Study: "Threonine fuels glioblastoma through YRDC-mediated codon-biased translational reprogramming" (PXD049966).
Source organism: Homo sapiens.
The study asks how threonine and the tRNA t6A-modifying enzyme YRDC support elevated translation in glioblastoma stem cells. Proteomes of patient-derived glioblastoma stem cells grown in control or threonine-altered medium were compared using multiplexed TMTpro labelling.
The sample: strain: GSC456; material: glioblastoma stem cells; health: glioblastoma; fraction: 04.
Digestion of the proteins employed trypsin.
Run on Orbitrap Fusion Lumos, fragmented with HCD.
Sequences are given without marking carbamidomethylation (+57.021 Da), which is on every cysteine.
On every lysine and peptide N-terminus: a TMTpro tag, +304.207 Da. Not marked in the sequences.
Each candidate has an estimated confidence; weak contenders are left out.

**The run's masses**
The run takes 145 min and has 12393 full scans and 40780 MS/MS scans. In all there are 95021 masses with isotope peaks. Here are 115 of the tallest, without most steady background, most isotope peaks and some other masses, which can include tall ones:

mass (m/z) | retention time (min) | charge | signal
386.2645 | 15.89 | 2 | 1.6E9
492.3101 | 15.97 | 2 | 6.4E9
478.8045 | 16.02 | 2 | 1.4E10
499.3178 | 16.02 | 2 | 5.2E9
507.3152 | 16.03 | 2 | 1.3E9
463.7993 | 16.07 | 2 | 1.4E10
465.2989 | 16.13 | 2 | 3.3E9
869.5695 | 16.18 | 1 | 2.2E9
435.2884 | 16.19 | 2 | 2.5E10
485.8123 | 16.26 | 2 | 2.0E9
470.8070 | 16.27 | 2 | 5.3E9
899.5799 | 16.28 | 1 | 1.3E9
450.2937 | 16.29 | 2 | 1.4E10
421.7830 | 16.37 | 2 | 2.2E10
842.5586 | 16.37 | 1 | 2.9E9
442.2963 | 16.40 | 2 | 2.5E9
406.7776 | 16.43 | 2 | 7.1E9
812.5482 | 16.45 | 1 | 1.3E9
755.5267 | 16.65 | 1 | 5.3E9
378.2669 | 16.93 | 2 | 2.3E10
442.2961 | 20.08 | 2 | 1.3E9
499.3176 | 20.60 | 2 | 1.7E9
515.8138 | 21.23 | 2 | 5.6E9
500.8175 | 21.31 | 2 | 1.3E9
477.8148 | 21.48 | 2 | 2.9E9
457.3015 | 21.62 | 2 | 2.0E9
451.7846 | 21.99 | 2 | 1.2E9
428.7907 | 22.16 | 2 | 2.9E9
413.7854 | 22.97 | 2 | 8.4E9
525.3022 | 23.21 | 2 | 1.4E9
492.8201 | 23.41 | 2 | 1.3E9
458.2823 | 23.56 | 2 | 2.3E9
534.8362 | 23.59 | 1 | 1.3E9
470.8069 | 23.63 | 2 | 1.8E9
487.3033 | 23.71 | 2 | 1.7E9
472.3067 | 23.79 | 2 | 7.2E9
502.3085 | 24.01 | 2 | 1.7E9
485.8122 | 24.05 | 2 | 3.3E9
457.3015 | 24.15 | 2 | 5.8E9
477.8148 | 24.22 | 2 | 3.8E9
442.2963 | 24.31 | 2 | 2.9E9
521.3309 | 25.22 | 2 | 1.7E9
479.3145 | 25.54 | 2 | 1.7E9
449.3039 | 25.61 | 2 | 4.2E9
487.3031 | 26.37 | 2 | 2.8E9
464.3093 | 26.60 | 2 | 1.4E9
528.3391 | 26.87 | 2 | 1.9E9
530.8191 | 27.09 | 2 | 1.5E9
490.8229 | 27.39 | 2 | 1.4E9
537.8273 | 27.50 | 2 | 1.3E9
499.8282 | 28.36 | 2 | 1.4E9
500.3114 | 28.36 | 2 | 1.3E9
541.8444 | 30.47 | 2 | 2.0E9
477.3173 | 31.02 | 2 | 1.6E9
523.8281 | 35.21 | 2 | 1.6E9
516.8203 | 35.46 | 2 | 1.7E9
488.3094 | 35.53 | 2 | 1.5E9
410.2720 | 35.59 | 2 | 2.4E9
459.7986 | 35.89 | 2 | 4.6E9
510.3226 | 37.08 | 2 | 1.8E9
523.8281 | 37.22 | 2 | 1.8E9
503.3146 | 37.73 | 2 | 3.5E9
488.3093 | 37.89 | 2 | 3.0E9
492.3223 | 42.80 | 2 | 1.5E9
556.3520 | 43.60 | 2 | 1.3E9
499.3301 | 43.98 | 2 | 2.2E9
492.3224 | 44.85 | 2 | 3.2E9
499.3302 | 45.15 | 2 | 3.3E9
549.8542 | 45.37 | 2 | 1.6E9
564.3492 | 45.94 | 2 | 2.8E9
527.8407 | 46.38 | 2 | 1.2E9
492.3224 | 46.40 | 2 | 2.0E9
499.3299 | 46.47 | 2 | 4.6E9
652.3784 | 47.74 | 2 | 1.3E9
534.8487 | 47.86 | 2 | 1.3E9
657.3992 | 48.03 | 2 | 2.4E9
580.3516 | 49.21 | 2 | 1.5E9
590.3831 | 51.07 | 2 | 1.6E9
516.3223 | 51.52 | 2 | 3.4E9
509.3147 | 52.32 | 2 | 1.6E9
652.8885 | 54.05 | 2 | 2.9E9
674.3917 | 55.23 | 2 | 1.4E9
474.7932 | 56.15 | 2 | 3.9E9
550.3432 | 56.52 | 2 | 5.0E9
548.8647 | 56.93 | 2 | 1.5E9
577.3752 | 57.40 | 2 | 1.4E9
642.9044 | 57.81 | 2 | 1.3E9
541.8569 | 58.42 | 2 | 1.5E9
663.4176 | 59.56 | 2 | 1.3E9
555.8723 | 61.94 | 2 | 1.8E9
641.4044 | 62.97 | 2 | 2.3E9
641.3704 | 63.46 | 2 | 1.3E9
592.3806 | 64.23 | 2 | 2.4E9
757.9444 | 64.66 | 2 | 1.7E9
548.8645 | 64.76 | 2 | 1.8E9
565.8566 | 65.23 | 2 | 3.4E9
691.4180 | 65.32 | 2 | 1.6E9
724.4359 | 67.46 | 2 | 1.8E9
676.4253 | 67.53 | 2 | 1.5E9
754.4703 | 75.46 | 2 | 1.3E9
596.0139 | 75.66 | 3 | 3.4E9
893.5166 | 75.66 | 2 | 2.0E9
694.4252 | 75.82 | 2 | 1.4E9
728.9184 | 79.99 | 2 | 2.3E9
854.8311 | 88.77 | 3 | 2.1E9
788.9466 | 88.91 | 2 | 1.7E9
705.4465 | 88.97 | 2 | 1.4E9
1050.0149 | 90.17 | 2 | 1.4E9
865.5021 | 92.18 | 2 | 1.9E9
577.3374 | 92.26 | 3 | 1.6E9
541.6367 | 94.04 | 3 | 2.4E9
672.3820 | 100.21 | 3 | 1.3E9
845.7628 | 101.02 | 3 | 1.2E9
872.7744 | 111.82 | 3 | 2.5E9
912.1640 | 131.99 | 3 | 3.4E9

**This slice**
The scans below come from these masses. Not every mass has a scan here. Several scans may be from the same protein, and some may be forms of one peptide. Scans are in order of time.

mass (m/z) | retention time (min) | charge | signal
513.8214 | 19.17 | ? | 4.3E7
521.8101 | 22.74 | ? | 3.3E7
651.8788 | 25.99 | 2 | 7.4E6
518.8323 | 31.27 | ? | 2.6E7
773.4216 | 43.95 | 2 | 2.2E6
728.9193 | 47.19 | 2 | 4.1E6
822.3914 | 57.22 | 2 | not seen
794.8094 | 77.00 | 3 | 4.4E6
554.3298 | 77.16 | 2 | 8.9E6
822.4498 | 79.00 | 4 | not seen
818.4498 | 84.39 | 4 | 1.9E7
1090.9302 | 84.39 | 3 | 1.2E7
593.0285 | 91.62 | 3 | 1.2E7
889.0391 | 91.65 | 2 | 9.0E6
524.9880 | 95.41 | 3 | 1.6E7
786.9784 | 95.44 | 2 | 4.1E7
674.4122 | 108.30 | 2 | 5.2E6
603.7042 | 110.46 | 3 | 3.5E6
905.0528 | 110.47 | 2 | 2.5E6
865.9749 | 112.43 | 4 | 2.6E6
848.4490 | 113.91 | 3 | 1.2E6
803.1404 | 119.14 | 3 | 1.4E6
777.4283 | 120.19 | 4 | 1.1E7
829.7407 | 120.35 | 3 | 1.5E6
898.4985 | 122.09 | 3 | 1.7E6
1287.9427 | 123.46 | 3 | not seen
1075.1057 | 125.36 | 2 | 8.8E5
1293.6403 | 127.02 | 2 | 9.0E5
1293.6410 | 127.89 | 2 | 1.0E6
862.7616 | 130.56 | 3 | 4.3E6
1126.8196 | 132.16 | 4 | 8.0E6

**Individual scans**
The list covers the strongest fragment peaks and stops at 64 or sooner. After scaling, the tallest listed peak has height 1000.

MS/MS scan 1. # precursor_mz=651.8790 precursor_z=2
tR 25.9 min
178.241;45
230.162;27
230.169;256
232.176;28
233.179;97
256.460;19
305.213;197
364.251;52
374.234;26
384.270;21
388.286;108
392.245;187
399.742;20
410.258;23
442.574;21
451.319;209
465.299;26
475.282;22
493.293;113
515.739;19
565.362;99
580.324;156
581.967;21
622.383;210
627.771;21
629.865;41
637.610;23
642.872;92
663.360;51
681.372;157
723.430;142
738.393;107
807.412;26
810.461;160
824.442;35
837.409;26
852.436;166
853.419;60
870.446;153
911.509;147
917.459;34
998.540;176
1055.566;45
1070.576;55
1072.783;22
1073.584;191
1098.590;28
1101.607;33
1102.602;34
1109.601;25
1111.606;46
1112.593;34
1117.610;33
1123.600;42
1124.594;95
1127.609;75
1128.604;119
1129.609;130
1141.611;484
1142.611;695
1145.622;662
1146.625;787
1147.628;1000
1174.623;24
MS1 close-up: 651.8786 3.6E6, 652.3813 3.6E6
What each peak is:
  305.213 tag ion
  364.251 a1
  392.245 b1
  451.319 y1
  465.299 a2
  475.282 b2-H2O
  493.293 b2
  565.362 y2
  580.324 b3
  622.383 y3
  642.872 parent-H2O(2+)
  663.360 b4-H2O
  681.372 b4
  723.430 y4
  738.393 b5
  810.461 y5
  824.442 a6
  852.436 b6
  911.509 y6
Call: STSTGNK
Est. probability: 0.99
Other contenders: n/a
From: Cytospin-A (SPECC1L, Q69YQ0)

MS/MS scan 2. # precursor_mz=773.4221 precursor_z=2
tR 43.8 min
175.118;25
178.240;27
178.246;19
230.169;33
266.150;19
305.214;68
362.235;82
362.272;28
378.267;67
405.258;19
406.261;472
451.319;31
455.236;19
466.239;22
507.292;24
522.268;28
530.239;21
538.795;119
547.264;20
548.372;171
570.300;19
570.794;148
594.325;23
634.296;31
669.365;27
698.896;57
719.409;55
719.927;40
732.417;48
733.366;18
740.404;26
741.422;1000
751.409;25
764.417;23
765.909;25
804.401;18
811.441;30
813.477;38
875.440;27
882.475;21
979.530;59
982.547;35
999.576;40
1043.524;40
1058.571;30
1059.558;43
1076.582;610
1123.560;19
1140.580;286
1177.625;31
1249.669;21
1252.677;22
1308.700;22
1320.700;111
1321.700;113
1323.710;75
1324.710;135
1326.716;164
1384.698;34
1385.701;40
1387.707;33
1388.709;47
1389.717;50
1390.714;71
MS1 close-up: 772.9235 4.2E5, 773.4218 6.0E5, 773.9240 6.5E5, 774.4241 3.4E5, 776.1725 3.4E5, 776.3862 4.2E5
What each peak is:
  175.118 y1
  266.150 internal PPA
  305.214 tag ion
  378.267 a1
  406.261 b1
  507.292 internal PPAAAV
  522.268 y10(2+)
  530.239 y4-NH3
  538.795 y11-CH4SO(2+)
  547.264 y4
  570.300 y5-CH4SO
  570.794 y11(2+)
  634.296 y5
  669.365 y6-CH4SO
  733.366 y6
  740.404 y7-CH4SO
  741.422 parent-CH4SO(2+)
  764.417 parent-H2O(2+)
  804.401 y7
  811.441 y8-CH4SO
  813.477 b6
  875.440 y8
  882.475 y9-CH4SO
  979.530 y10-CH4SO
  999.576 b8
  1043.524 y10
  1076.582 y11-CH4SO
  1123.560 y11-NH3
  1140.580 y11
Call: TPPAAAVSPM(+15.99)QR
Est. probability: 0.99
Other contenders: n/a
From: Cytospin-A (SPECC1L, Q69YQ0)

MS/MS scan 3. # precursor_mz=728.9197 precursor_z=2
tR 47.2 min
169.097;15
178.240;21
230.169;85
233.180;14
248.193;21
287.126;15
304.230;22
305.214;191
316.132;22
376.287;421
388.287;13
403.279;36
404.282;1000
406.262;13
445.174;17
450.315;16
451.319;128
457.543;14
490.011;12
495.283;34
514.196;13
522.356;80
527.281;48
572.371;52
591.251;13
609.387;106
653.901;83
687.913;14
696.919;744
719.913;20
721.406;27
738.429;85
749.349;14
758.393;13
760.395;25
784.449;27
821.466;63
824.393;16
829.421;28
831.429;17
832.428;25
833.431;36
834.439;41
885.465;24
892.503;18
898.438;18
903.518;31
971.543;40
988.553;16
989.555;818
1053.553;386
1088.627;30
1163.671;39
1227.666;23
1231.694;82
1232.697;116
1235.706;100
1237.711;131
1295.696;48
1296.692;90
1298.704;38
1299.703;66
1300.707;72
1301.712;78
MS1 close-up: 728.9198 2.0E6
What each peak is:
  305.214 tag ion
  316.132 internal PAM(+15.99)
  376.287 a1
  404.282 b1
  445.174 internal PAM(+15.99)E
  451.319 y1
  495.283 y7-CH4SO(2+)
  522.356 y2
  527.281 y7(2+)
  572.371 b3
  609.387 y3
  696.919 parent-CH4SO(2+)
  719.913 parent-H2O(2+)
  721.406 y4-NH3
  738.429 y4
  784.449 b5-CH4SO
  821.466 y5-CH4SO
  885.465 y5
  892.503 y6-CH4SO
  989.555 y7-CH4SO
  1053.553 y7
Call: VPAM(+15.99)ESAK
Est. probability: 0.99
Other contenders: n/a
From: Cytospin-A (SPECC1L, Q69YQ0)

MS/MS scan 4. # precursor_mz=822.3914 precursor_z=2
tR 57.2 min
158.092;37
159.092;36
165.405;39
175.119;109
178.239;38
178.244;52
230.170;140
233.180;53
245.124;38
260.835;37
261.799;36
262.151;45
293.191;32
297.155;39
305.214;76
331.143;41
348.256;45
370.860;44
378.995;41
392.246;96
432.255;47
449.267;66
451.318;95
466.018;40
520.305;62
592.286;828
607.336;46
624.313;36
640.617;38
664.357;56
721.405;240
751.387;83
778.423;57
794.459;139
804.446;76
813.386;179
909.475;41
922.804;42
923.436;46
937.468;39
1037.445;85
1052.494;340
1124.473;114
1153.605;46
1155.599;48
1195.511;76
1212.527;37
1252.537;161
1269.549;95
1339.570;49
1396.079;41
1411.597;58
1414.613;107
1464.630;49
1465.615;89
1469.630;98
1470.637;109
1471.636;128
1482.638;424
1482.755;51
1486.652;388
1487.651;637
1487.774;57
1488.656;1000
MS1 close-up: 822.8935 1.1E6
What each peak is:
  158.092 y1-NH3
  159.092 immonium W
  175.119 y1
  245.124 y2-NH3
  262.151 y2
  305.214 tag ion
  331.143 internal CGL
  392.246 b1
  432.255 y4
  449.267 b2
  520.305 b3
  592.286 y5
  607.336 b4
  664.357 b5
  751.387 b6
  813.386 parent-H2O(2+)
  909.475 a7
  937.468 b7
  1037.445 y9
  1052.494 b8
  1124.473 y10
  1195.511 y11
  1212.527 b9
  1252.537 y12
  1269.549 b10
Call: SGASGSWDCGLSR
Est. probability: 0.99
Other contenders: n/a
From: Docking protein 1 (DOK1, Q99704)

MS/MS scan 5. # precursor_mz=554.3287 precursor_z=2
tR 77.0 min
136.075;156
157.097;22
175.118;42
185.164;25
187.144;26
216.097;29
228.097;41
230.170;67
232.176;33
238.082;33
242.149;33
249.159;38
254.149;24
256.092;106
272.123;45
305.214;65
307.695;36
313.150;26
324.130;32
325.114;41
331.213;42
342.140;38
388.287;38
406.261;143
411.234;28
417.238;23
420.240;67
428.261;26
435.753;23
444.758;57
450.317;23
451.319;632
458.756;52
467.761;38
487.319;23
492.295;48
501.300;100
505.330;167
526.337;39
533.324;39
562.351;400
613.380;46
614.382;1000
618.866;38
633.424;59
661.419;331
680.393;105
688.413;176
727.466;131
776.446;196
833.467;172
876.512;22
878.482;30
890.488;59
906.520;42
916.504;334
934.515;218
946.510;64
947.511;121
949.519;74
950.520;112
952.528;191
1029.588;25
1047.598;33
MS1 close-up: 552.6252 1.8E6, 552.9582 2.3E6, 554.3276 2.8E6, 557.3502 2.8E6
What each peak is:
  175.118 y1
  305.214 tag ion
  411.234 y4-NH3
  420.240 b1
  428.261 y4
  505.330 a2
  533.324 b2
  680.393 b3
  688.413 y6
  876.512 b5
Call: DLFPVGR
Est. probability: 0.90
Other contenders: n/a
From: Quinone oxidoreductase-like protein 1 (CRYZL1, O95825)

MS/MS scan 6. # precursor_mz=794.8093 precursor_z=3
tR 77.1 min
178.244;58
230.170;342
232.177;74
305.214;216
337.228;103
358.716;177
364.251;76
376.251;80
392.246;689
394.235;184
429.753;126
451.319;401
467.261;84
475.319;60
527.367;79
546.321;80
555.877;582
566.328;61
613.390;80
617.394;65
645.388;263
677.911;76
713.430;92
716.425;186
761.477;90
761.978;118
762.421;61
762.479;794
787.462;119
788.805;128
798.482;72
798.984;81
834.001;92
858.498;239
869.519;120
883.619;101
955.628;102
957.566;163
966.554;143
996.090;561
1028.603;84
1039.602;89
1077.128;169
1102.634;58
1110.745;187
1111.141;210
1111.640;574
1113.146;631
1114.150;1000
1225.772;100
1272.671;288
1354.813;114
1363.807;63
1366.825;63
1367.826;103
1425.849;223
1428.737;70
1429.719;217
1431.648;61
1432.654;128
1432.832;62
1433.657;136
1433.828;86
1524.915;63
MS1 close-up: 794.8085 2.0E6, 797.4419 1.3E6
What each peak is:
  305.214 tag ion
  364.251 a1
  392.246 b1
  451.319 y1
  467.261 internal PGVAAA
  527.367 y4(2+)
  546.321 b3
  555.877 y5(2+)
  613.390 y6(2+)
  617.394 a4
  645.388 b4
  677.911 y7(2+)
  713.430 y8(2+)
  716.425 b5
  787.462 b6
  788.805 parent-H2O(3+)
  798.482 y10(2+)
  798.984 y10(2+) iso1
  834.001 y11(2+)
  858.498 b7
  869.519 y12(2+)
  883.619 y2
  957.566 b8
  966.554 b15(2+)
  996.090 y15(2+)
  1028.603 b9
  1110.745 y5
  1225.772 y6
  1272.671 b11
  1354.813 y7
  1425.849 y8
  1524.915 y9
Call: SPGVAAAVAEDGGLKK
Est. probability: 0.99
Other contenders: n/a
From: DCN1-like protein 5 (DCUN1D5, Q9BTE7)

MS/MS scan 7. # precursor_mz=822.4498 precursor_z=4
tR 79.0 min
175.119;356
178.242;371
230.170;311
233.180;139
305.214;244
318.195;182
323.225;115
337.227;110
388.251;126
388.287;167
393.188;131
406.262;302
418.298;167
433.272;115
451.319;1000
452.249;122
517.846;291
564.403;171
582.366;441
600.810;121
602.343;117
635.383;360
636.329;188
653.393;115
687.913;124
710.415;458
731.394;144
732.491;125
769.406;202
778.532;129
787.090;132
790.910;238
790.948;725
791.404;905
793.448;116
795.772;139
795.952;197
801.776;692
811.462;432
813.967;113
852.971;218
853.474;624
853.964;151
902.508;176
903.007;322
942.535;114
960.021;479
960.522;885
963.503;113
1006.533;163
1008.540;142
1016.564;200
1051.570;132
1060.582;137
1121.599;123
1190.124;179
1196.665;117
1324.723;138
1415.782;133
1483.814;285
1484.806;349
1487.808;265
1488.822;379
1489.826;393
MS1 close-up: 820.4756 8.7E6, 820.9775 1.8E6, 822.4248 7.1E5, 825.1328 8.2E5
What each peak is:
  305.214 tag ion
  406.262 b1
  451.319 y1
  517.846 b4(2+)
  582.366 b5(2+)
  635.383 y2-H2O
  653.393 y2
  687.913 b7(2+)
  710.415 y3
  793.448 y4-H2O
  795.952 b9(2+)
  811.462 y4
  852.971 b10(2+)
  902.508 b11(2+)
  903.007 b11(2+) iso1
  960.021 b12(2+)
  960.522 b12(2+) iso1
  1016.564 b13(2+)
  1051.570 b14-NH3(2+)
Call: TPVKEPNSENVDISSGGGVTGW(+15.99)K
Est. probability: 0.90
Other contenders: n/a
From: Ras-related protein Rab-10 (RAB10, P61026)

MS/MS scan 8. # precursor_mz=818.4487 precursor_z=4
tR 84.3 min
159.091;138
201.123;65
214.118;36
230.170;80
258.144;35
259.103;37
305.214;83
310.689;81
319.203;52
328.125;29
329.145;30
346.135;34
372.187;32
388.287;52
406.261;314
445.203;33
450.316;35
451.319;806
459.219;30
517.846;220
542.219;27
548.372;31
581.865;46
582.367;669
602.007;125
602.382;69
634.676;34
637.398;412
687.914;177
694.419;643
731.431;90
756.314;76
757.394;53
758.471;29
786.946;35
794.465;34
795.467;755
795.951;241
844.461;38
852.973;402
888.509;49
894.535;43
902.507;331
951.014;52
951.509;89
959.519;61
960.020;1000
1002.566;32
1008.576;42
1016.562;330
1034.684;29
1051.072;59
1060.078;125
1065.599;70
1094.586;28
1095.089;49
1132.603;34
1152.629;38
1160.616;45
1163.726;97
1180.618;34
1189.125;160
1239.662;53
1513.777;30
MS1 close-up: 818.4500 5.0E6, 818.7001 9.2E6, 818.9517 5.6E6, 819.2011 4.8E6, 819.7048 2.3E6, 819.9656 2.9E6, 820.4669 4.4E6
Compared with scan 7, this peptide measures about 16.00 Da lighter. Recurring here: scan 7's b5(2+), b7(2+), b9(2+), b10(2+), b11(2+), b12(2+), b13(2+) and y1. Moved by the same mass: that scan's y2 to 637.398, y3 to 694.419, y4 to 795.467.
What each peak is:
  159.091 immonium W
  201.123 internal IS
  214.118 internal NV
  258.144 internal GVT
  259.103 internal SGGG
  305.214 tag ion
  310.689 y2-NH3(2+)
  319.203 y2(2+)
  329.145 internal NVD
  406.261 b1
  451.319 y1
  517.846 b4(2+)
  542.219 internal PNSEN
  582.367 b5(2+)
  602.382 b3
  637.398 y2
  687.914 b7(2+)
  694.419 y3
  731.431 b8(2+)
  758.471 internal PVKE
  786.946 b9-H2O(2+)
  795.467 y4
  795.951 b9(2+)
  844.461 b10-NH3(2+)
  852.973 b10(2+)
  894.535 y5
  902.507 b11(2+)
  951.014 b12-H2O(2+)
  951.509 b12-NH3(2+)
  960.020 b12(2+)
  1008.576 y7
  1016.562 b13(2+)
  1034.684 b4
  1051.072 b14-H2O(2+)
  1060.078 b14(2+)
  1065.599 y8
  1094.586 b15-H2O(2+)
  1095.089 b15-NH3(2+)
  1152.629 y9
  1160.616 b17(2+)
  1163.726 b5
  1180.618 b18-NH3(2+)
  1189.125 b18(2+)
  1239.662 y10
Call: TPVKEPNSENVDISSGGGVTGWK
Est. probability: 0.99
Other contenders: n/a
From: Ras-related protein Rab-10 (RAB10, P61026)

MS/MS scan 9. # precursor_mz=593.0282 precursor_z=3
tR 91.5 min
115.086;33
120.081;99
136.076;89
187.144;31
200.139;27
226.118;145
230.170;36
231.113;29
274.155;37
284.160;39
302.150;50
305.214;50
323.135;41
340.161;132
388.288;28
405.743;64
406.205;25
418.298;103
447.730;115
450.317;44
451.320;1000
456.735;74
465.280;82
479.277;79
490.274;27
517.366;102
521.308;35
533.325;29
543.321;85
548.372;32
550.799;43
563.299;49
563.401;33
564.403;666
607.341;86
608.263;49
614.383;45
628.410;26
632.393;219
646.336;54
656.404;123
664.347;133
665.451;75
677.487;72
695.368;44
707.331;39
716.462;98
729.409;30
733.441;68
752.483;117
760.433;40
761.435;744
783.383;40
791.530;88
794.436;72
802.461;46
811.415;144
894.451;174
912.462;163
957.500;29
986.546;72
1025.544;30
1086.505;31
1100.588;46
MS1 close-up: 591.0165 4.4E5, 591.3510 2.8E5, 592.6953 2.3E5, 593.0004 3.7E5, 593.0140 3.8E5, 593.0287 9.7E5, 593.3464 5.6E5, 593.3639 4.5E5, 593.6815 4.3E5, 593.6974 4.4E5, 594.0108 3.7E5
What each peak is:
  305.214 tag ion
  451.320 y1
  564.403 y2
  677.487 y3
  791.530 y4
  986.546 b7
  1100.588 b8
Call: EDLPVGANILK
Est. probability: 0.85
Other contenders: n/a
From: Protocadherin Fat 3 (FAT3, Q8TDW7)
Another precursor seems to contribute: EETFTLSTIK, charge 3, m/z 593.01; its peaks: b2 563.299, b3 664.347, y3 665.451, y4 752.483, b4 811.415, b5 912.462, b6 1025.544

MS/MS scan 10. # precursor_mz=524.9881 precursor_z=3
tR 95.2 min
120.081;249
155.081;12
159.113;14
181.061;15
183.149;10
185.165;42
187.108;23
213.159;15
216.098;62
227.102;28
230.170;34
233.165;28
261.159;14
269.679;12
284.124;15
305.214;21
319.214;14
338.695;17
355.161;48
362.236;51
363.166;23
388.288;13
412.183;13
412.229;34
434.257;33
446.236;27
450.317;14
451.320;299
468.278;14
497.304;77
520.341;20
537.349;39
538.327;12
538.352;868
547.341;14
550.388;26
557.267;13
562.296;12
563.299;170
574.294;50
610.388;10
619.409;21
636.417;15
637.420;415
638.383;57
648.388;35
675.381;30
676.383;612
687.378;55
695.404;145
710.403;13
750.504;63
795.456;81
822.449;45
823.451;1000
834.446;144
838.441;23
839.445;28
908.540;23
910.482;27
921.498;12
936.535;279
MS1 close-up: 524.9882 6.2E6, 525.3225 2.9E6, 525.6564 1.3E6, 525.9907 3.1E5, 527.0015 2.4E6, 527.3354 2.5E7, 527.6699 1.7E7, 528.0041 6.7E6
What each peak is:
  120.081 immonium F
  159.113 internal VS-CO
  185.165 internal IV-CO
  187.108 internal VS
  213.159 internal IV
  233.165 internal LF-CO
  261.159 internal LF
  269.679 y2(2+)
  305.214 tag ion
  319.214 y3(2+)
  434.257 b1
  451.320 y1
  520.341 y2-H2O
  538.352 y2
  563.299 b2
  619.409 y3-H2O
  637.420 y3
  648.388 a3
  676.383 b3
  750.504 y4
  795.456 a4
  823.451 b4
  908.540 a5
  936.535 b5
Call: EELFIVSK
Est. probability: 0.99
Other contenders: n/a
From: Aldo-keto reductase family 1 member B1 (AKR1B1, P15121)

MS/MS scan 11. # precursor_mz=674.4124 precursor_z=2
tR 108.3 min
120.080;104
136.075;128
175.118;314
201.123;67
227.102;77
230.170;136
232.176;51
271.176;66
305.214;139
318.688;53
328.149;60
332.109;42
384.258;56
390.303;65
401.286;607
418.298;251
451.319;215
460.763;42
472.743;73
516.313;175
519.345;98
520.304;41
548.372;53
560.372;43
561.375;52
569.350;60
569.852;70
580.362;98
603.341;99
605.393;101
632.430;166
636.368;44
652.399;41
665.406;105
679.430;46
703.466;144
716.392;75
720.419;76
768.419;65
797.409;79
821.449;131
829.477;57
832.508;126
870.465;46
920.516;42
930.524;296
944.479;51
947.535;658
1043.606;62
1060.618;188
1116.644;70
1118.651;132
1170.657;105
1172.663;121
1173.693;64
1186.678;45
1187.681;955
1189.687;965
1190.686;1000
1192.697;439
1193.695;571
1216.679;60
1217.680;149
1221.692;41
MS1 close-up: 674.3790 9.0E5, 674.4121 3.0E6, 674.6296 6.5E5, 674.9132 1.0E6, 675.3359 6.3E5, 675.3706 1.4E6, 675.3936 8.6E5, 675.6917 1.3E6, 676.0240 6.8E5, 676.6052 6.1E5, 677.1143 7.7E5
What each peak is:
  175.118 y1
  271.176 y2-NH3
  305.214 tag ion
  384.258 y3-NH3
  390.303 a1
  401.286 y3
  418.298 b1
  516.313 y4
  519.345 b2
  632.430 b3
  665.406 parent-H2O(2+)
  703.466 b4
  716.392 y6
  829.477 y7
  832.508 b5
  930.524 y8
  947.535 b6
  1060.618 b7
  1173.693 b8
Call: LTLAEDILR
Est. probability: 0.99
Other contenders: n/a
From: Ras-related protein Rab-10 (RAB10, P61026)

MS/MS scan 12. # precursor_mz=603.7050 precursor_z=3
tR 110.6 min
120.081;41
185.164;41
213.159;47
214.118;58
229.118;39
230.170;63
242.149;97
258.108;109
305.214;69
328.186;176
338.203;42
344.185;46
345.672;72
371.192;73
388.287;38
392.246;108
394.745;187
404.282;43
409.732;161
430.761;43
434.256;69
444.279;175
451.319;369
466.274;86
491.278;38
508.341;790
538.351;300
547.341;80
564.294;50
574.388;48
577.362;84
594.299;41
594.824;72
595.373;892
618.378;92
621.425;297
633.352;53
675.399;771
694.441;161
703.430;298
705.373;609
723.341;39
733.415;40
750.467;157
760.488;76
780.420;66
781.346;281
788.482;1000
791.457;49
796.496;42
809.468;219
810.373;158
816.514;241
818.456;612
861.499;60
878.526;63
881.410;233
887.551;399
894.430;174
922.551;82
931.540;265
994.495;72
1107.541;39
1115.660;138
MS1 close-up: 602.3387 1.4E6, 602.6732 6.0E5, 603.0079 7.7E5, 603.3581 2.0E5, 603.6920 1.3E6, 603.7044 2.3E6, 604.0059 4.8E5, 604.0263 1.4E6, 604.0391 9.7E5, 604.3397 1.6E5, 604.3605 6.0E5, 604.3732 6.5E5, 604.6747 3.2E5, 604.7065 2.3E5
What each peak is:
  185.164 internal IV-CO
  213.159 internal IV
  229.118 internal LD
  242.149 internal IAG
  305.214 tag ion
  328.186 internal VLD
  434.256 b1
  451.319 y1
  538.351 y2
  547.341 b2
  577.362 y3-H2O
  595.373 y3
  618.378 b3
  675.399 b4
  694.441 y4
  760.488 a5
  788.482 b5
  791.457 y5-H2O
  809.468 y5
  887.551 b6
  922.551 y6
  1115.660 b8
Call: EIAGIVLDVGSK
Est. probability: 0.99
Other contenders: n/a
From: Quinone oxidoreductase-like protein 1 (CRYZL1, O95825)

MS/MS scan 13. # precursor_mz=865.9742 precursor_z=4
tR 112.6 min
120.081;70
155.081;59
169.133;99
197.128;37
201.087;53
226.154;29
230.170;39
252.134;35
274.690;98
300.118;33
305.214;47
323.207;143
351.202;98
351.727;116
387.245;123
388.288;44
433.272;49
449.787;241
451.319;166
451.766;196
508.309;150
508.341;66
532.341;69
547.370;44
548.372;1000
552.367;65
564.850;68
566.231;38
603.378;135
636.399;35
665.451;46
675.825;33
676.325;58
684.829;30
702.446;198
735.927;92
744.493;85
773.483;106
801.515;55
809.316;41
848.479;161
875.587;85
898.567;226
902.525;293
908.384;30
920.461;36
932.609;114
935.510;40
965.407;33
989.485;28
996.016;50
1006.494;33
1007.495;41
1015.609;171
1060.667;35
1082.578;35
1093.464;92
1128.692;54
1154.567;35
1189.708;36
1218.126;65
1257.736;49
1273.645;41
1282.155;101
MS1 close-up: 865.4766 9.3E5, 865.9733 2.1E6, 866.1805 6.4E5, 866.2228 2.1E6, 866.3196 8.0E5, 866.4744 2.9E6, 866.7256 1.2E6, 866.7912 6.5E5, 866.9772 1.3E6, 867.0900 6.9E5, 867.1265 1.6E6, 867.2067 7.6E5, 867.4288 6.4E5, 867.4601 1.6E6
What each peak is:
  155.081 internal PG
  169.133 internal PV-CO
  197.128 internal PV
  201.087 internal AE
  252.134 internal PGP
  274.690 y2(2+)
  305.214 tag ion
  351.202 internal PGPV
  433.272 b1
  449.787 y6(2+)
  451.319 y1
  532.341 b2
  548.372 y2
  603.378 b3
  702.446 b4
  744.493 y4
  773.483 b5
  801.515 y5
  898.567 y6
  902.525 b6
  996.016 y17(2+)
  1015.609 b7
  1128.692 b8
  1218.126 b21(2+)
  1257.736 b9
  1273.645 b22-NH3(2+)
  1282.155 b22(2+)
Call: QVAVAELLENVGQVNEHDGGAQPGPVPK
Est. probability: 0.99
Other contenders: n/a
From: Wolframin (WFS1, O76024)

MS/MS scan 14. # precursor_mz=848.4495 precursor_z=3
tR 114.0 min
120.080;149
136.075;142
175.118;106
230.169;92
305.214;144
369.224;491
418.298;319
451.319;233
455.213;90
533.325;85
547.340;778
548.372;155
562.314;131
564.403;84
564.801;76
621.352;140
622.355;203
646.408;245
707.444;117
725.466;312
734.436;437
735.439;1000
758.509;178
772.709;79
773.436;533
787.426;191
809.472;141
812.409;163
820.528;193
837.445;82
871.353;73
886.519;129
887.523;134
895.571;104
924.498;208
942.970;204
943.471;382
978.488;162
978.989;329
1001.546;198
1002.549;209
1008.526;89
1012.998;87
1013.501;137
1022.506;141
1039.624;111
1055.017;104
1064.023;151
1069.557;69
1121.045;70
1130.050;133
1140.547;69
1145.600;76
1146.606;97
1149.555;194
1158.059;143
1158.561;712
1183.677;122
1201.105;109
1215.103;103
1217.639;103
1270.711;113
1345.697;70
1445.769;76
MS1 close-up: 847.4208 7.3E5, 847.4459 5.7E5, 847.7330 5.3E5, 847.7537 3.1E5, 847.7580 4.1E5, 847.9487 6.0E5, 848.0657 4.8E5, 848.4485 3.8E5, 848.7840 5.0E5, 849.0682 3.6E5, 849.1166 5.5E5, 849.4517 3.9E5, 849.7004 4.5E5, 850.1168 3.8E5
What each peak is:
  136.075 immonium Y
  175.118 y1
  305.214 tag ion
  533.325 b2
  646.408 b3
  725.466 y6
  809.472 b4
  895.571 y8
  924.498 b5
  1039.624 y10
  1183.677 y12
  1270.711 y13
Call: DLIYDM(+15.99)TTSGSGSGLPLLVQR
Est. probability: 0.90
Other contenders: n/a
From: TGF-beta receptor type-1 (TGFBR1, P36897)

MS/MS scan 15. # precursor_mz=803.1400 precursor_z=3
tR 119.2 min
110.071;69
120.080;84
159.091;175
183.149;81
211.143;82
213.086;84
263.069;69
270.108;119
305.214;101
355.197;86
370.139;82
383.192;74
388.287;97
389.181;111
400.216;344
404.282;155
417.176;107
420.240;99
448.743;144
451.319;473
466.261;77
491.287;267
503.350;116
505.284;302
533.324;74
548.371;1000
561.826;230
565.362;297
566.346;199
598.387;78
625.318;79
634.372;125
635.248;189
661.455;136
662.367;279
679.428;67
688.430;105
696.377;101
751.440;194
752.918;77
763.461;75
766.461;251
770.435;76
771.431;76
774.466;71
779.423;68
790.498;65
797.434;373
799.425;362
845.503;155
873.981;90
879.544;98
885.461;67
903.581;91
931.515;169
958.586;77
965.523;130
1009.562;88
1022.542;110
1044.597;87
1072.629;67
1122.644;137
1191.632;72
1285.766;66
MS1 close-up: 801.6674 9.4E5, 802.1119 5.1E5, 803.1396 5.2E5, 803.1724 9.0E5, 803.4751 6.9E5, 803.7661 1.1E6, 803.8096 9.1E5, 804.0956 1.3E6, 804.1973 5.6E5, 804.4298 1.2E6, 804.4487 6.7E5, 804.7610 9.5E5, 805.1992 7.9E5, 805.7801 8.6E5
What each peak is:
  110.071 immonium H
  183.149 internal PL-CO
  211.143 internal PL
  213.086 internal PD
  270.108 internal PDG
  305.214 tag ion
  383.192 internal LPDG
  400.216 b4(2+)
  420.240 b1
  448.743 b5(2+)
  451.319 y1
  505.284 b6(2+)
  533.324 b2
  548.371 y2
  561.826 b7(2+)
  625.318 internal PDGILE
  634.372 a3
  661.455 y3
  662.367 b3
  696.377 b10(2+)
  752.918 b11(2+)
  771.431 a4
  790.498 y4
  799.425 b4
  873.981 b13(2+)
  903.581 y5
  1009.562 b6
  1122.644 b7
  1285.766 y9
Call: DLEHPLLPDGILEIPK
Est. probability: 0.99
Other contenders: n/a
From: RecQ-mediated genome instability protein 1 (RMI1, Q9H9A7)

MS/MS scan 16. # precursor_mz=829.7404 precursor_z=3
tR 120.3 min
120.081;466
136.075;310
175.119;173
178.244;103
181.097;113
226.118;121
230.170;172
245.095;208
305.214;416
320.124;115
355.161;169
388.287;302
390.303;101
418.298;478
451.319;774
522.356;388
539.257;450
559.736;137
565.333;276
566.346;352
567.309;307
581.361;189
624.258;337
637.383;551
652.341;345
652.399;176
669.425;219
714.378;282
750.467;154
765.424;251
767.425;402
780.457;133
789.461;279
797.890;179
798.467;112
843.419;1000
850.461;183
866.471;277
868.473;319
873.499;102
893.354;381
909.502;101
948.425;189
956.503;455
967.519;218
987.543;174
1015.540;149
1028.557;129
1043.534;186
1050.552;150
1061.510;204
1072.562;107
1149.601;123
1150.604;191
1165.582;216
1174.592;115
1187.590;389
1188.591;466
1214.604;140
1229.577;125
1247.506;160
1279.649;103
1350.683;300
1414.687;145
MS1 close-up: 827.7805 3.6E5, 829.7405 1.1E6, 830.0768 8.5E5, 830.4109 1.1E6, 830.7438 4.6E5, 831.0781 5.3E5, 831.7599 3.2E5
What each peak is:
  120.081 immonium F
  136.075 immonium Y
  175.119 y1
  305.214 tag ion
  539.257 y4
  567.309 b2
  652.341 y5
  714.378 b3
  765.424 y6
  843.419 b4
  866.471 y7
  956.503 b5
  967.519 y8
  1015.540 a6
  1043.534 b6
  1050.552 y9-CH4SO
  1165.582 y10-CH4SO
  1229.577 y10
Call: FDFELSSQDM(+15.99)TTLLSYNR
Est. probability: 0.99
Other contenders: n/a
From: Aldo-keto reductase family 1 member B1 (AKR1B1, P15121)

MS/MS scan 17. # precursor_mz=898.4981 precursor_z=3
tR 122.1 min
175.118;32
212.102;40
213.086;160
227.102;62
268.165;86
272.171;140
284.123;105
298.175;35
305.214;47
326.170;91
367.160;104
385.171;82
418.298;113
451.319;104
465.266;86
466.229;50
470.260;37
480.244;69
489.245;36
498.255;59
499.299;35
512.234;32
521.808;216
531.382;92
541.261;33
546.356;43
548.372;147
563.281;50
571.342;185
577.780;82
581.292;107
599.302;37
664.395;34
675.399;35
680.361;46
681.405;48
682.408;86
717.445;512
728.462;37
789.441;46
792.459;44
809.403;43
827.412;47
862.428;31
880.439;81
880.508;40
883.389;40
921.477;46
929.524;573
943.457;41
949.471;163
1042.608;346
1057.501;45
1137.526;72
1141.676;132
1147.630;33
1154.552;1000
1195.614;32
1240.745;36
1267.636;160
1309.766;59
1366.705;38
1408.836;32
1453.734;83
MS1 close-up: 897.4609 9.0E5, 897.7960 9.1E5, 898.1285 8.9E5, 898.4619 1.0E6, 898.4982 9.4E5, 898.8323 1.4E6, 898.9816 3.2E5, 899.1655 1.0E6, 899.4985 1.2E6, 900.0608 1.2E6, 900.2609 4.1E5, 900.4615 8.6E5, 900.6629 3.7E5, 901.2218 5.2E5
What each peak is:
  175.118 y1
  212.102 internal PN
  213.086 internal PD
  227.102 internal EP
  272.171 y2
  284.123 internal GEP
  305.214 tag ion
  326.170 internal PDL
  418.298 b1
  499.299 y4
  531.382 b2
  577.780 y10(2+)
  717.445 b4
  929.524 b6
  943.457 y8
  1042.608 b7
  1057.501 y9
  1137.526 y10-NH3
  1141.676 b8
  1154.552 y10
  1240.745 b9
  1267.636 y11
  1309.766 b10-H2O
  1366.705 y12
  1408.836 b11-H2O
  1453.734 y13
Call: LIGEPDLVVSVIPNNSNENIPR
Est. probability: 0.99
Other contenders: n/a
From: RecQ-mediated genome instability protein 1 (RMI1, Q9H9A7)

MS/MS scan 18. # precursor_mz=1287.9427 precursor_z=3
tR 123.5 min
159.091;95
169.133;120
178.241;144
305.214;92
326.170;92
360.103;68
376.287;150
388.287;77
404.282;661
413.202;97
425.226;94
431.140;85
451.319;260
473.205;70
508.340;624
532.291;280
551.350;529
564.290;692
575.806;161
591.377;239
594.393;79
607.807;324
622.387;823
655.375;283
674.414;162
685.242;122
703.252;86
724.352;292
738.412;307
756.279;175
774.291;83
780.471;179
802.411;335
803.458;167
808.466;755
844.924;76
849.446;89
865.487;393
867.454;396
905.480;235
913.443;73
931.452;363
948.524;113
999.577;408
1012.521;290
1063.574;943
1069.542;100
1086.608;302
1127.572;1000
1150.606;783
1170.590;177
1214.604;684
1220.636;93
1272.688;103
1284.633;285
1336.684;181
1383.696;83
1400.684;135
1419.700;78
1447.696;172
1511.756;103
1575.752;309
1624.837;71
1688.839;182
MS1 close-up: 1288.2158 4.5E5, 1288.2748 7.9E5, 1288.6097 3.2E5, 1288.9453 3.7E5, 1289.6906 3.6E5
What each peak is:
  159.091 immonium W
  305.214 tag ion
  326.170 internal PVE
  360.103 internal DED
  376.287 a1
  404.282 b1
  413.202 internal SPVE
  431.140 internal DEDA
  451.319 y1
  508.340 y2
  551.350 b2
  564.290 y7(2+)
  594.393 a3
  607.807 y8(2+)
  622.387 b3
  780.471 a4
  802.411 y4
  808.466 b4
  865.487 b5
  913.443 y5-H2O
  931.452 y5
  948.524 b6-CH4SO
  1012.521 b6
  1069.542 b7
  1127.572 y7
  1170.590 b8
  1214.604 y8
  1220.636 b9-CH4SO
  1284.633 b9
  1383.696 b10-CH4SO
  1400.684 y9
  1419.700 a10
  1447.696 b10
  1511.756 b11-CH4SO
  1575.752 b11
  1624.837 b12-CH4SO
  1688.839 b12
Call: VFAWGM(+15.99)GTNYQLGTGQDEDAWSPVEMM(+31.99)GK
Est. probability: 0.65
Other contenders: VFAWGM(+15.99)GTNYQLGTGQDEDAWSPVEM(+31.99)MGK (0.20)
These differ only in where the modification sits.
From: Regulator of chromosome condensation (RCC1, P18754)

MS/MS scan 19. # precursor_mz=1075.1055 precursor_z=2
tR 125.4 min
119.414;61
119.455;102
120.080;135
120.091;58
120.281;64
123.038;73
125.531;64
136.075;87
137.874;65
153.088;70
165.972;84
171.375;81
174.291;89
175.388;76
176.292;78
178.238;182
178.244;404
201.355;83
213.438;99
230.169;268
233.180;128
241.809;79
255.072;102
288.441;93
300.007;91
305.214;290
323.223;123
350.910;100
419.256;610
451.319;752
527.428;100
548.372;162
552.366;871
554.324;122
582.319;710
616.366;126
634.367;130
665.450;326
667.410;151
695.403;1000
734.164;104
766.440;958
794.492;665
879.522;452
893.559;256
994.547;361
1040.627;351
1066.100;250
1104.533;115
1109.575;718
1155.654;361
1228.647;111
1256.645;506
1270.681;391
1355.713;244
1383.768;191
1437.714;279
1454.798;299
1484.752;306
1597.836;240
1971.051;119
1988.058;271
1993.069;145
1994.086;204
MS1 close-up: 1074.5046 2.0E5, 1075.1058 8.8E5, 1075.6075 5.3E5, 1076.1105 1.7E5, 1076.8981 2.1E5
What each peak is:
  120.080 immonium F
  136.075 immonium Y
  305.214 tag ion
  419.256 b1
  451.319 y1
  552.366 y2
  554.324 a2
  582.319 b2
  665.450 y3
  667.410 a3
  695.403 b3
  766.440 b4
  794.492 y4
  879.522 b5
  893.559 y5
  994.547 b6
  1040.627 y6
  1066.100 parent-H2O(2+)
  1109.575 b7
  1155.654 y7
  1228.647 a8
  1256.645 b8
  1270.681 y8
  1355.713 b9
  1383.768 y9
  1454.798 y10
  1484.752 b10
  1597.836 b11
Call: NYIALDDFVEITK
Est. probability: 0.99
Other contenders: n/a
From: Wolframin (WFS1, O76024)

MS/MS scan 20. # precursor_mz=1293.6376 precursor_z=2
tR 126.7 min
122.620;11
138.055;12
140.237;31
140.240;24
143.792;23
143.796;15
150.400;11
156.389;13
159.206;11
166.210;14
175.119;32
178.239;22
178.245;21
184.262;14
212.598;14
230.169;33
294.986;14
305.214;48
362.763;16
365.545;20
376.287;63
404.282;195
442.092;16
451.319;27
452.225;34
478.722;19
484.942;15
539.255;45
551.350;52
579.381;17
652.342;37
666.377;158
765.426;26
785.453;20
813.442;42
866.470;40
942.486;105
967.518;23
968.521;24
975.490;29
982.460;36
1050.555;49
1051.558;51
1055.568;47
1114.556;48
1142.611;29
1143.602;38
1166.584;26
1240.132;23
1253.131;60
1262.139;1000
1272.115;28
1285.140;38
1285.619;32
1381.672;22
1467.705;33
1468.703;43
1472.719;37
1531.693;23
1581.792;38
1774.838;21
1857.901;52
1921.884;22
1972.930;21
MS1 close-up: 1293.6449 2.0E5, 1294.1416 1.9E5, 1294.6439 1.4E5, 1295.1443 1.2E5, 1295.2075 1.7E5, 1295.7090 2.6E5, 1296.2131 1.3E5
Relative to scan 16, the neutral mass is about 99.06 Da heavier. Shared peaks include that scan's y1, y4, y5, y6, y7 and y8. Moved by the same mass: that scan's b2 to 666.377 (b3 here), b3 to 813.442 (b4 here), b4 to 942.486 (b5 here), b5 to 1055.568 (b6 here), b6 to 1142.611 (b7 here).
What each peak is:
  175.119 y1
  305.214 tag ion
  376.287 a1
  404.282 b1
  452.225 y3
  539.255 y4
  551.350 b2
  652.342 y5
  666.377 b3
  765.426 y6
  785.453 a4
  813.442 b4
  866.470 y7
  942.486 b5
  967.518 y8
  968.521 y8 iso1
  1050.555 y9-CH4SO
  1051.558 y9-CH4SO iso1
  1055.568 b6
  1114.556 y9
  1142.611 b7
  1467.705 y13-CH4SO
  1468.703 y13-CH4SO iso1
  1472.719 b10
  1531.693 y13
Call: VFDFELSSQDM(+15.99)TTLLSYNR
Est. probability: 0.99
Other contenders: n/a
From: Aldo-keto reductase family 1 member B1 (AKR1B1, P15121)

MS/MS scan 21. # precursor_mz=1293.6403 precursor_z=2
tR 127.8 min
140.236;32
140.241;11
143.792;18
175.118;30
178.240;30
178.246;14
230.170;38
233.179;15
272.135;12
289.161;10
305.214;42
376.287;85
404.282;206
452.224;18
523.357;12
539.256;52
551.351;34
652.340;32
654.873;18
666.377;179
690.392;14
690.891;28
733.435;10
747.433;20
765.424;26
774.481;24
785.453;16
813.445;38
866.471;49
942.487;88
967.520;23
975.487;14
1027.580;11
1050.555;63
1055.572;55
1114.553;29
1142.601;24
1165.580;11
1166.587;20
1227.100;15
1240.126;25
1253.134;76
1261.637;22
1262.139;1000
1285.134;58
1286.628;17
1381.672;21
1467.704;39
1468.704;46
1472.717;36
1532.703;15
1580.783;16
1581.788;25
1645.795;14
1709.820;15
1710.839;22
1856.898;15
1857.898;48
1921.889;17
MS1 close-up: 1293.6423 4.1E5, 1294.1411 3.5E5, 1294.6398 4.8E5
Same precursor as scan 20. Recurring here: that scan's y1, y3, y4, y5, y6, y7, y8 and y9.
What each peak is:
  175.118 y1
  272.135 y2-NH3
  289.161 y2
  305.214 tag ion
  376.287 a1
  404.282 b1
  452.224 y3
  523.357 a2
  539.256 y4
  551.351 b2
  652.340 y5
  666.377 b3
  765.424 y6
  785.453 a4
  813.445 b4
  866.471 y7
  942.487 b5
  967.520 y8
  1027.580 a6
  1050.555 y9-CH4SO
  1055.572 b6
  1114.553 y9
  1142.601 b7
  1165.580 y10-CH4SO
  1261.637 parent-CH4SO(2+)
  1285.134 parent-NH3(2+)
  1467.704 y13-CH4SO
  1468.704 y13-CH4SO iso1
  1472.717 b10
  1580.783 y14-CH4SO
  1581.788 y14-CH4SO iso1
  1709.820 y15-CH4SO
  1856.898 y16-CH4SO
Call: VFDFELSSQDM(+15.99)TTLLSYNR
Est. probability: 0.99
Other contenders: n/a
From: Aldo-keto reductase family 1 member B1 (AKR1B1, P15121)

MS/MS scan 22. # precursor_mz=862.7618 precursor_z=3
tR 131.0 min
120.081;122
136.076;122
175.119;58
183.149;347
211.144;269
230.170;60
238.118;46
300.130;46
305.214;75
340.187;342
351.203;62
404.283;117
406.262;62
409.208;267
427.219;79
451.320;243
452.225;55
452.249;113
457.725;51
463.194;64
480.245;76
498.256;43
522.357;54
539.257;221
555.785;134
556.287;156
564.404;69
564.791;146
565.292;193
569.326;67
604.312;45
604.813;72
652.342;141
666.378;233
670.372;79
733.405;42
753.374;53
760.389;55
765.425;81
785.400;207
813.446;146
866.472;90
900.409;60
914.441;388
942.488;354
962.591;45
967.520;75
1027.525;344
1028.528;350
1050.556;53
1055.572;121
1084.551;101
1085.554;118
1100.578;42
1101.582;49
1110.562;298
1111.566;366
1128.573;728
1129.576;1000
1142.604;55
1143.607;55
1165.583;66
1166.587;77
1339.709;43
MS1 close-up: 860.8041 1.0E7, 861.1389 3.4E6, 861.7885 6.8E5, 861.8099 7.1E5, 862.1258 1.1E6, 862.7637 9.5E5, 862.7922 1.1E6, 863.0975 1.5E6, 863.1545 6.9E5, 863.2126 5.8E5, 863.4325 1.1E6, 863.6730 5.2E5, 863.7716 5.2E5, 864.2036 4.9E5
The same neutral mass as scan 21, at another charge, but 3 min later. Shared peaks include that scan's b7, y1, y3, y4, y5, y6, y7 and y8.
What each peak is:
  120.081 immonium F
  136.076 immonium Y
  175.119 y1
  305.214 tag ion
  404.283 b1
  452.225 y3
  539.257 y4
  652.342 y5
  666.378 b3
  765.425 y6
  813.446 b4
  866.472 y7
  942.488 b5
  967.520 y8
  1050.556 y9-CH4SO
  1055.572 b6
  1142.604 b7
  1143.607 b7 iso1
  1165.583 y10-CH4SO
  1166.587 y10-CH4SO iso1
Call: VFDFELSSQDM(+15.99)TTLLSYNR
Est. probability: 0.99
Other contenders: n/a
From: Aldo-keto reductase family 1 member B1 (AKR1B1, P15121)

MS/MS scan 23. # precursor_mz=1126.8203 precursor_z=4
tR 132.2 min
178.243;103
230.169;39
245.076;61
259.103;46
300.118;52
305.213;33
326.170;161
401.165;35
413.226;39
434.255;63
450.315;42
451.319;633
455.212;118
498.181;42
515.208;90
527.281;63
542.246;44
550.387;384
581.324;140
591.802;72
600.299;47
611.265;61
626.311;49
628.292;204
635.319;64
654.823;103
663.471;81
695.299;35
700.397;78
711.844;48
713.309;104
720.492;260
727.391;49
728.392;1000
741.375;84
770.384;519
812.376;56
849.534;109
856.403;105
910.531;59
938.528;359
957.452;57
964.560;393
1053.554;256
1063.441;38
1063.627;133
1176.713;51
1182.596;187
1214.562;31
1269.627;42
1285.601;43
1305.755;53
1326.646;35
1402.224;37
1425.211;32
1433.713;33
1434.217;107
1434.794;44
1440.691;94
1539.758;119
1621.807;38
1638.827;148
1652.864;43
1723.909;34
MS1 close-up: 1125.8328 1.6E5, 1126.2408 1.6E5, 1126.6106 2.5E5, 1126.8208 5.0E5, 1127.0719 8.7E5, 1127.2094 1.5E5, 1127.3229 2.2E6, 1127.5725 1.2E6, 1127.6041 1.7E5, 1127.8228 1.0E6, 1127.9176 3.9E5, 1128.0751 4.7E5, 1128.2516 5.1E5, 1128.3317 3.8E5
What each peak is:
  245.076 internal DE
  259.103 internal SGN
  300.118 internal PSD
  305.213 tag ion
  326.170 internal PLD
  401.165 internal PSDT
  434.255 b1
  451.319 y1
  455.212 internal PLDE
  515.208 internal PSDTN
  542.246 internal PLDES
  550.387 y2
  581.324 b2
  628.292 internal PSDTNI
  663.471 y3
  700.397 a3
  720.492 y4
  728.392 b3
  849.534 y5
  910.531 a5
  938.528 b5
  964.560 y6
  1053.554 b6
  1063.627 y7
  1176.713 y8
  1182.596 b7
  1269.627 b8
  1305.755 y9
  1326.646 b9
  1425.211 y23-NH3(2+)
  1433.713 y23(2+)
  1434.217 y23(2+) iso1
  1434.794 y10
  1440.691 b10
  1539.758 b11
  1621.807 b12-NH3
  1638.827 b12
  1652.864 y12
  1723.909 y13
Call: EFFPLDESGNVVPSDTNILDTWAAM(+15.99)EELVDEGLVK
Est. probability: 0.99
Other contenders: n/a
From: Aldo-keto reductase family 1 member B1 (AKR1B1, P15121)

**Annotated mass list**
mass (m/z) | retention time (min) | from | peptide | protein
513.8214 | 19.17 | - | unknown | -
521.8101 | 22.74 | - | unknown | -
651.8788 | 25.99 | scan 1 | STSTGNK | SPECC1L
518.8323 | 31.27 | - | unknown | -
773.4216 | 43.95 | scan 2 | TPPAAAVSPM(+15.99)QR | SPECC1L
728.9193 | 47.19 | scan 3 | VPAM(+15.99)ESAK | SPECC1L
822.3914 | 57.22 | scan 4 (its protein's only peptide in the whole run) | SGASGSWDCGLSR | DOK1 (rests on one peptide)
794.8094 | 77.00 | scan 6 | SPGVAAAVAEDGGLKK | DCUN1D5
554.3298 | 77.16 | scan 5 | DLFPVGR | CRYZL1
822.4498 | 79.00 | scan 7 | TPVKEPNSENVDISSGGGVTGW(+15.99)K | RAB10
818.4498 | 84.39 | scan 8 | TPVKEPNSENVDISSGGGVTGWK | RAB10
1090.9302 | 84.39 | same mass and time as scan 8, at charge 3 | TPVKEPNSENVDISSGGGVTGWK | RAB10
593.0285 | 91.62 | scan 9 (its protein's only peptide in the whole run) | EDLPVGANILK | FAT3 (rests on one peptide)
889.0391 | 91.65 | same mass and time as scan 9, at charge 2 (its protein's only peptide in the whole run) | EDLPVGANILK | FAT3 (rests on one peptide)
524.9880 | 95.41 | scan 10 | EELFIVSK | AKR1B1
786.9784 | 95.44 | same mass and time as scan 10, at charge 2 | EELFIVSK | AKR1B1
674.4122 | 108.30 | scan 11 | LTLAEDILR | RAB10
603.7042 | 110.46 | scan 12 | EIAGIVLDVGSK | CRYZL1
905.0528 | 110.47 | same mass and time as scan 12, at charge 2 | EIAGIVLDVGSK | CRYZL1
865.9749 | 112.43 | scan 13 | QVAVAELLENVGQVNEHDGGAQPGPVPK | WFS1
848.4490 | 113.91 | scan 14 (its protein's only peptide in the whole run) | DLIYDM(+15.99)TTSGSGSGLPLLVQR | TGFBR1 (rests on one peptide)
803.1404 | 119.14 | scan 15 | DLEHPLLPDGILEIPK | RMI1
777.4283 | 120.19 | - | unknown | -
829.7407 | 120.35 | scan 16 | FDFELSSQDM(+15.99)TTLLSYNR | AKR1B1
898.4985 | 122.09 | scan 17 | LIGEPDLVVSVIPNNSNENIPR | RMI1
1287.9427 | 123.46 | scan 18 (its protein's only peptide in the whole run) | VFAWGM(+15.99)GTNYQLGTGQDEDAWSPVEMM(+31.99)GK (site uncertain) | RCC1 (rests on one peptide)
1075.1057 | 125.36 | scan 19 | NYIALDDFVEITK | WFS1
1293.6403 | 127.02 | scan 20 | VFDFELSSQDM(+15.99)TTLLSYNR | AKR1B1
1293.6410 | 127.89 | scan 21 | VFDFELSSQDM(+15.99)TTLLSYNR | AKR1B1
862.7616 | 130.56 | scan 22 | VFDFELSSQDM(+15.99)TTLLSYNR | AKR1B1
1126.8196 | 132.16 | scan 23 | EFFPLDESGNVVPSDTNILDTWAAM(+15.99)EELVDEGLVK | AKR1B1

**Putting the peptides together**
- Scans 1, 2 and 3: 3 peptides of Cytospin-A (SPECC1L, Q69YQ0). These scans cover residues 111-117, 874-885 and 932-939 of its 1117 residues.
- Scans 5 and 12: 2 peptides of Quinone oxidoreductase-like protein 1 (CRYZL1, O95825). These scans cover residues 58-76 of its 349 residues.
- Scans 7, 8 and 11: 2 peptides of Ras-related protein Rab-10 (RAB10, P61026). These scans cover residues 164-172 and 174-196 of its 200 residues.
- Scans 10, 16, 20, 21, 22 and 23: 4 peptides of Aldo-keto reductase family 1 member B1 (AKR1B1, P15121). These scans cover residues 71-78, 121-155 and 276-294 of its 316 residues.
- Scans 13 and 19: 2 peptides of Wolframin (WFS1, O76024). These scans cover residues 194-221 and 240-252 of its 890 residues.
- Scans 15 and 17: 2 peptides of RecQ-mediated genome instability protein 1 (RMI1, Q9H9A7). These scans cover residues 63-78 and 210-231 of its 625 residues.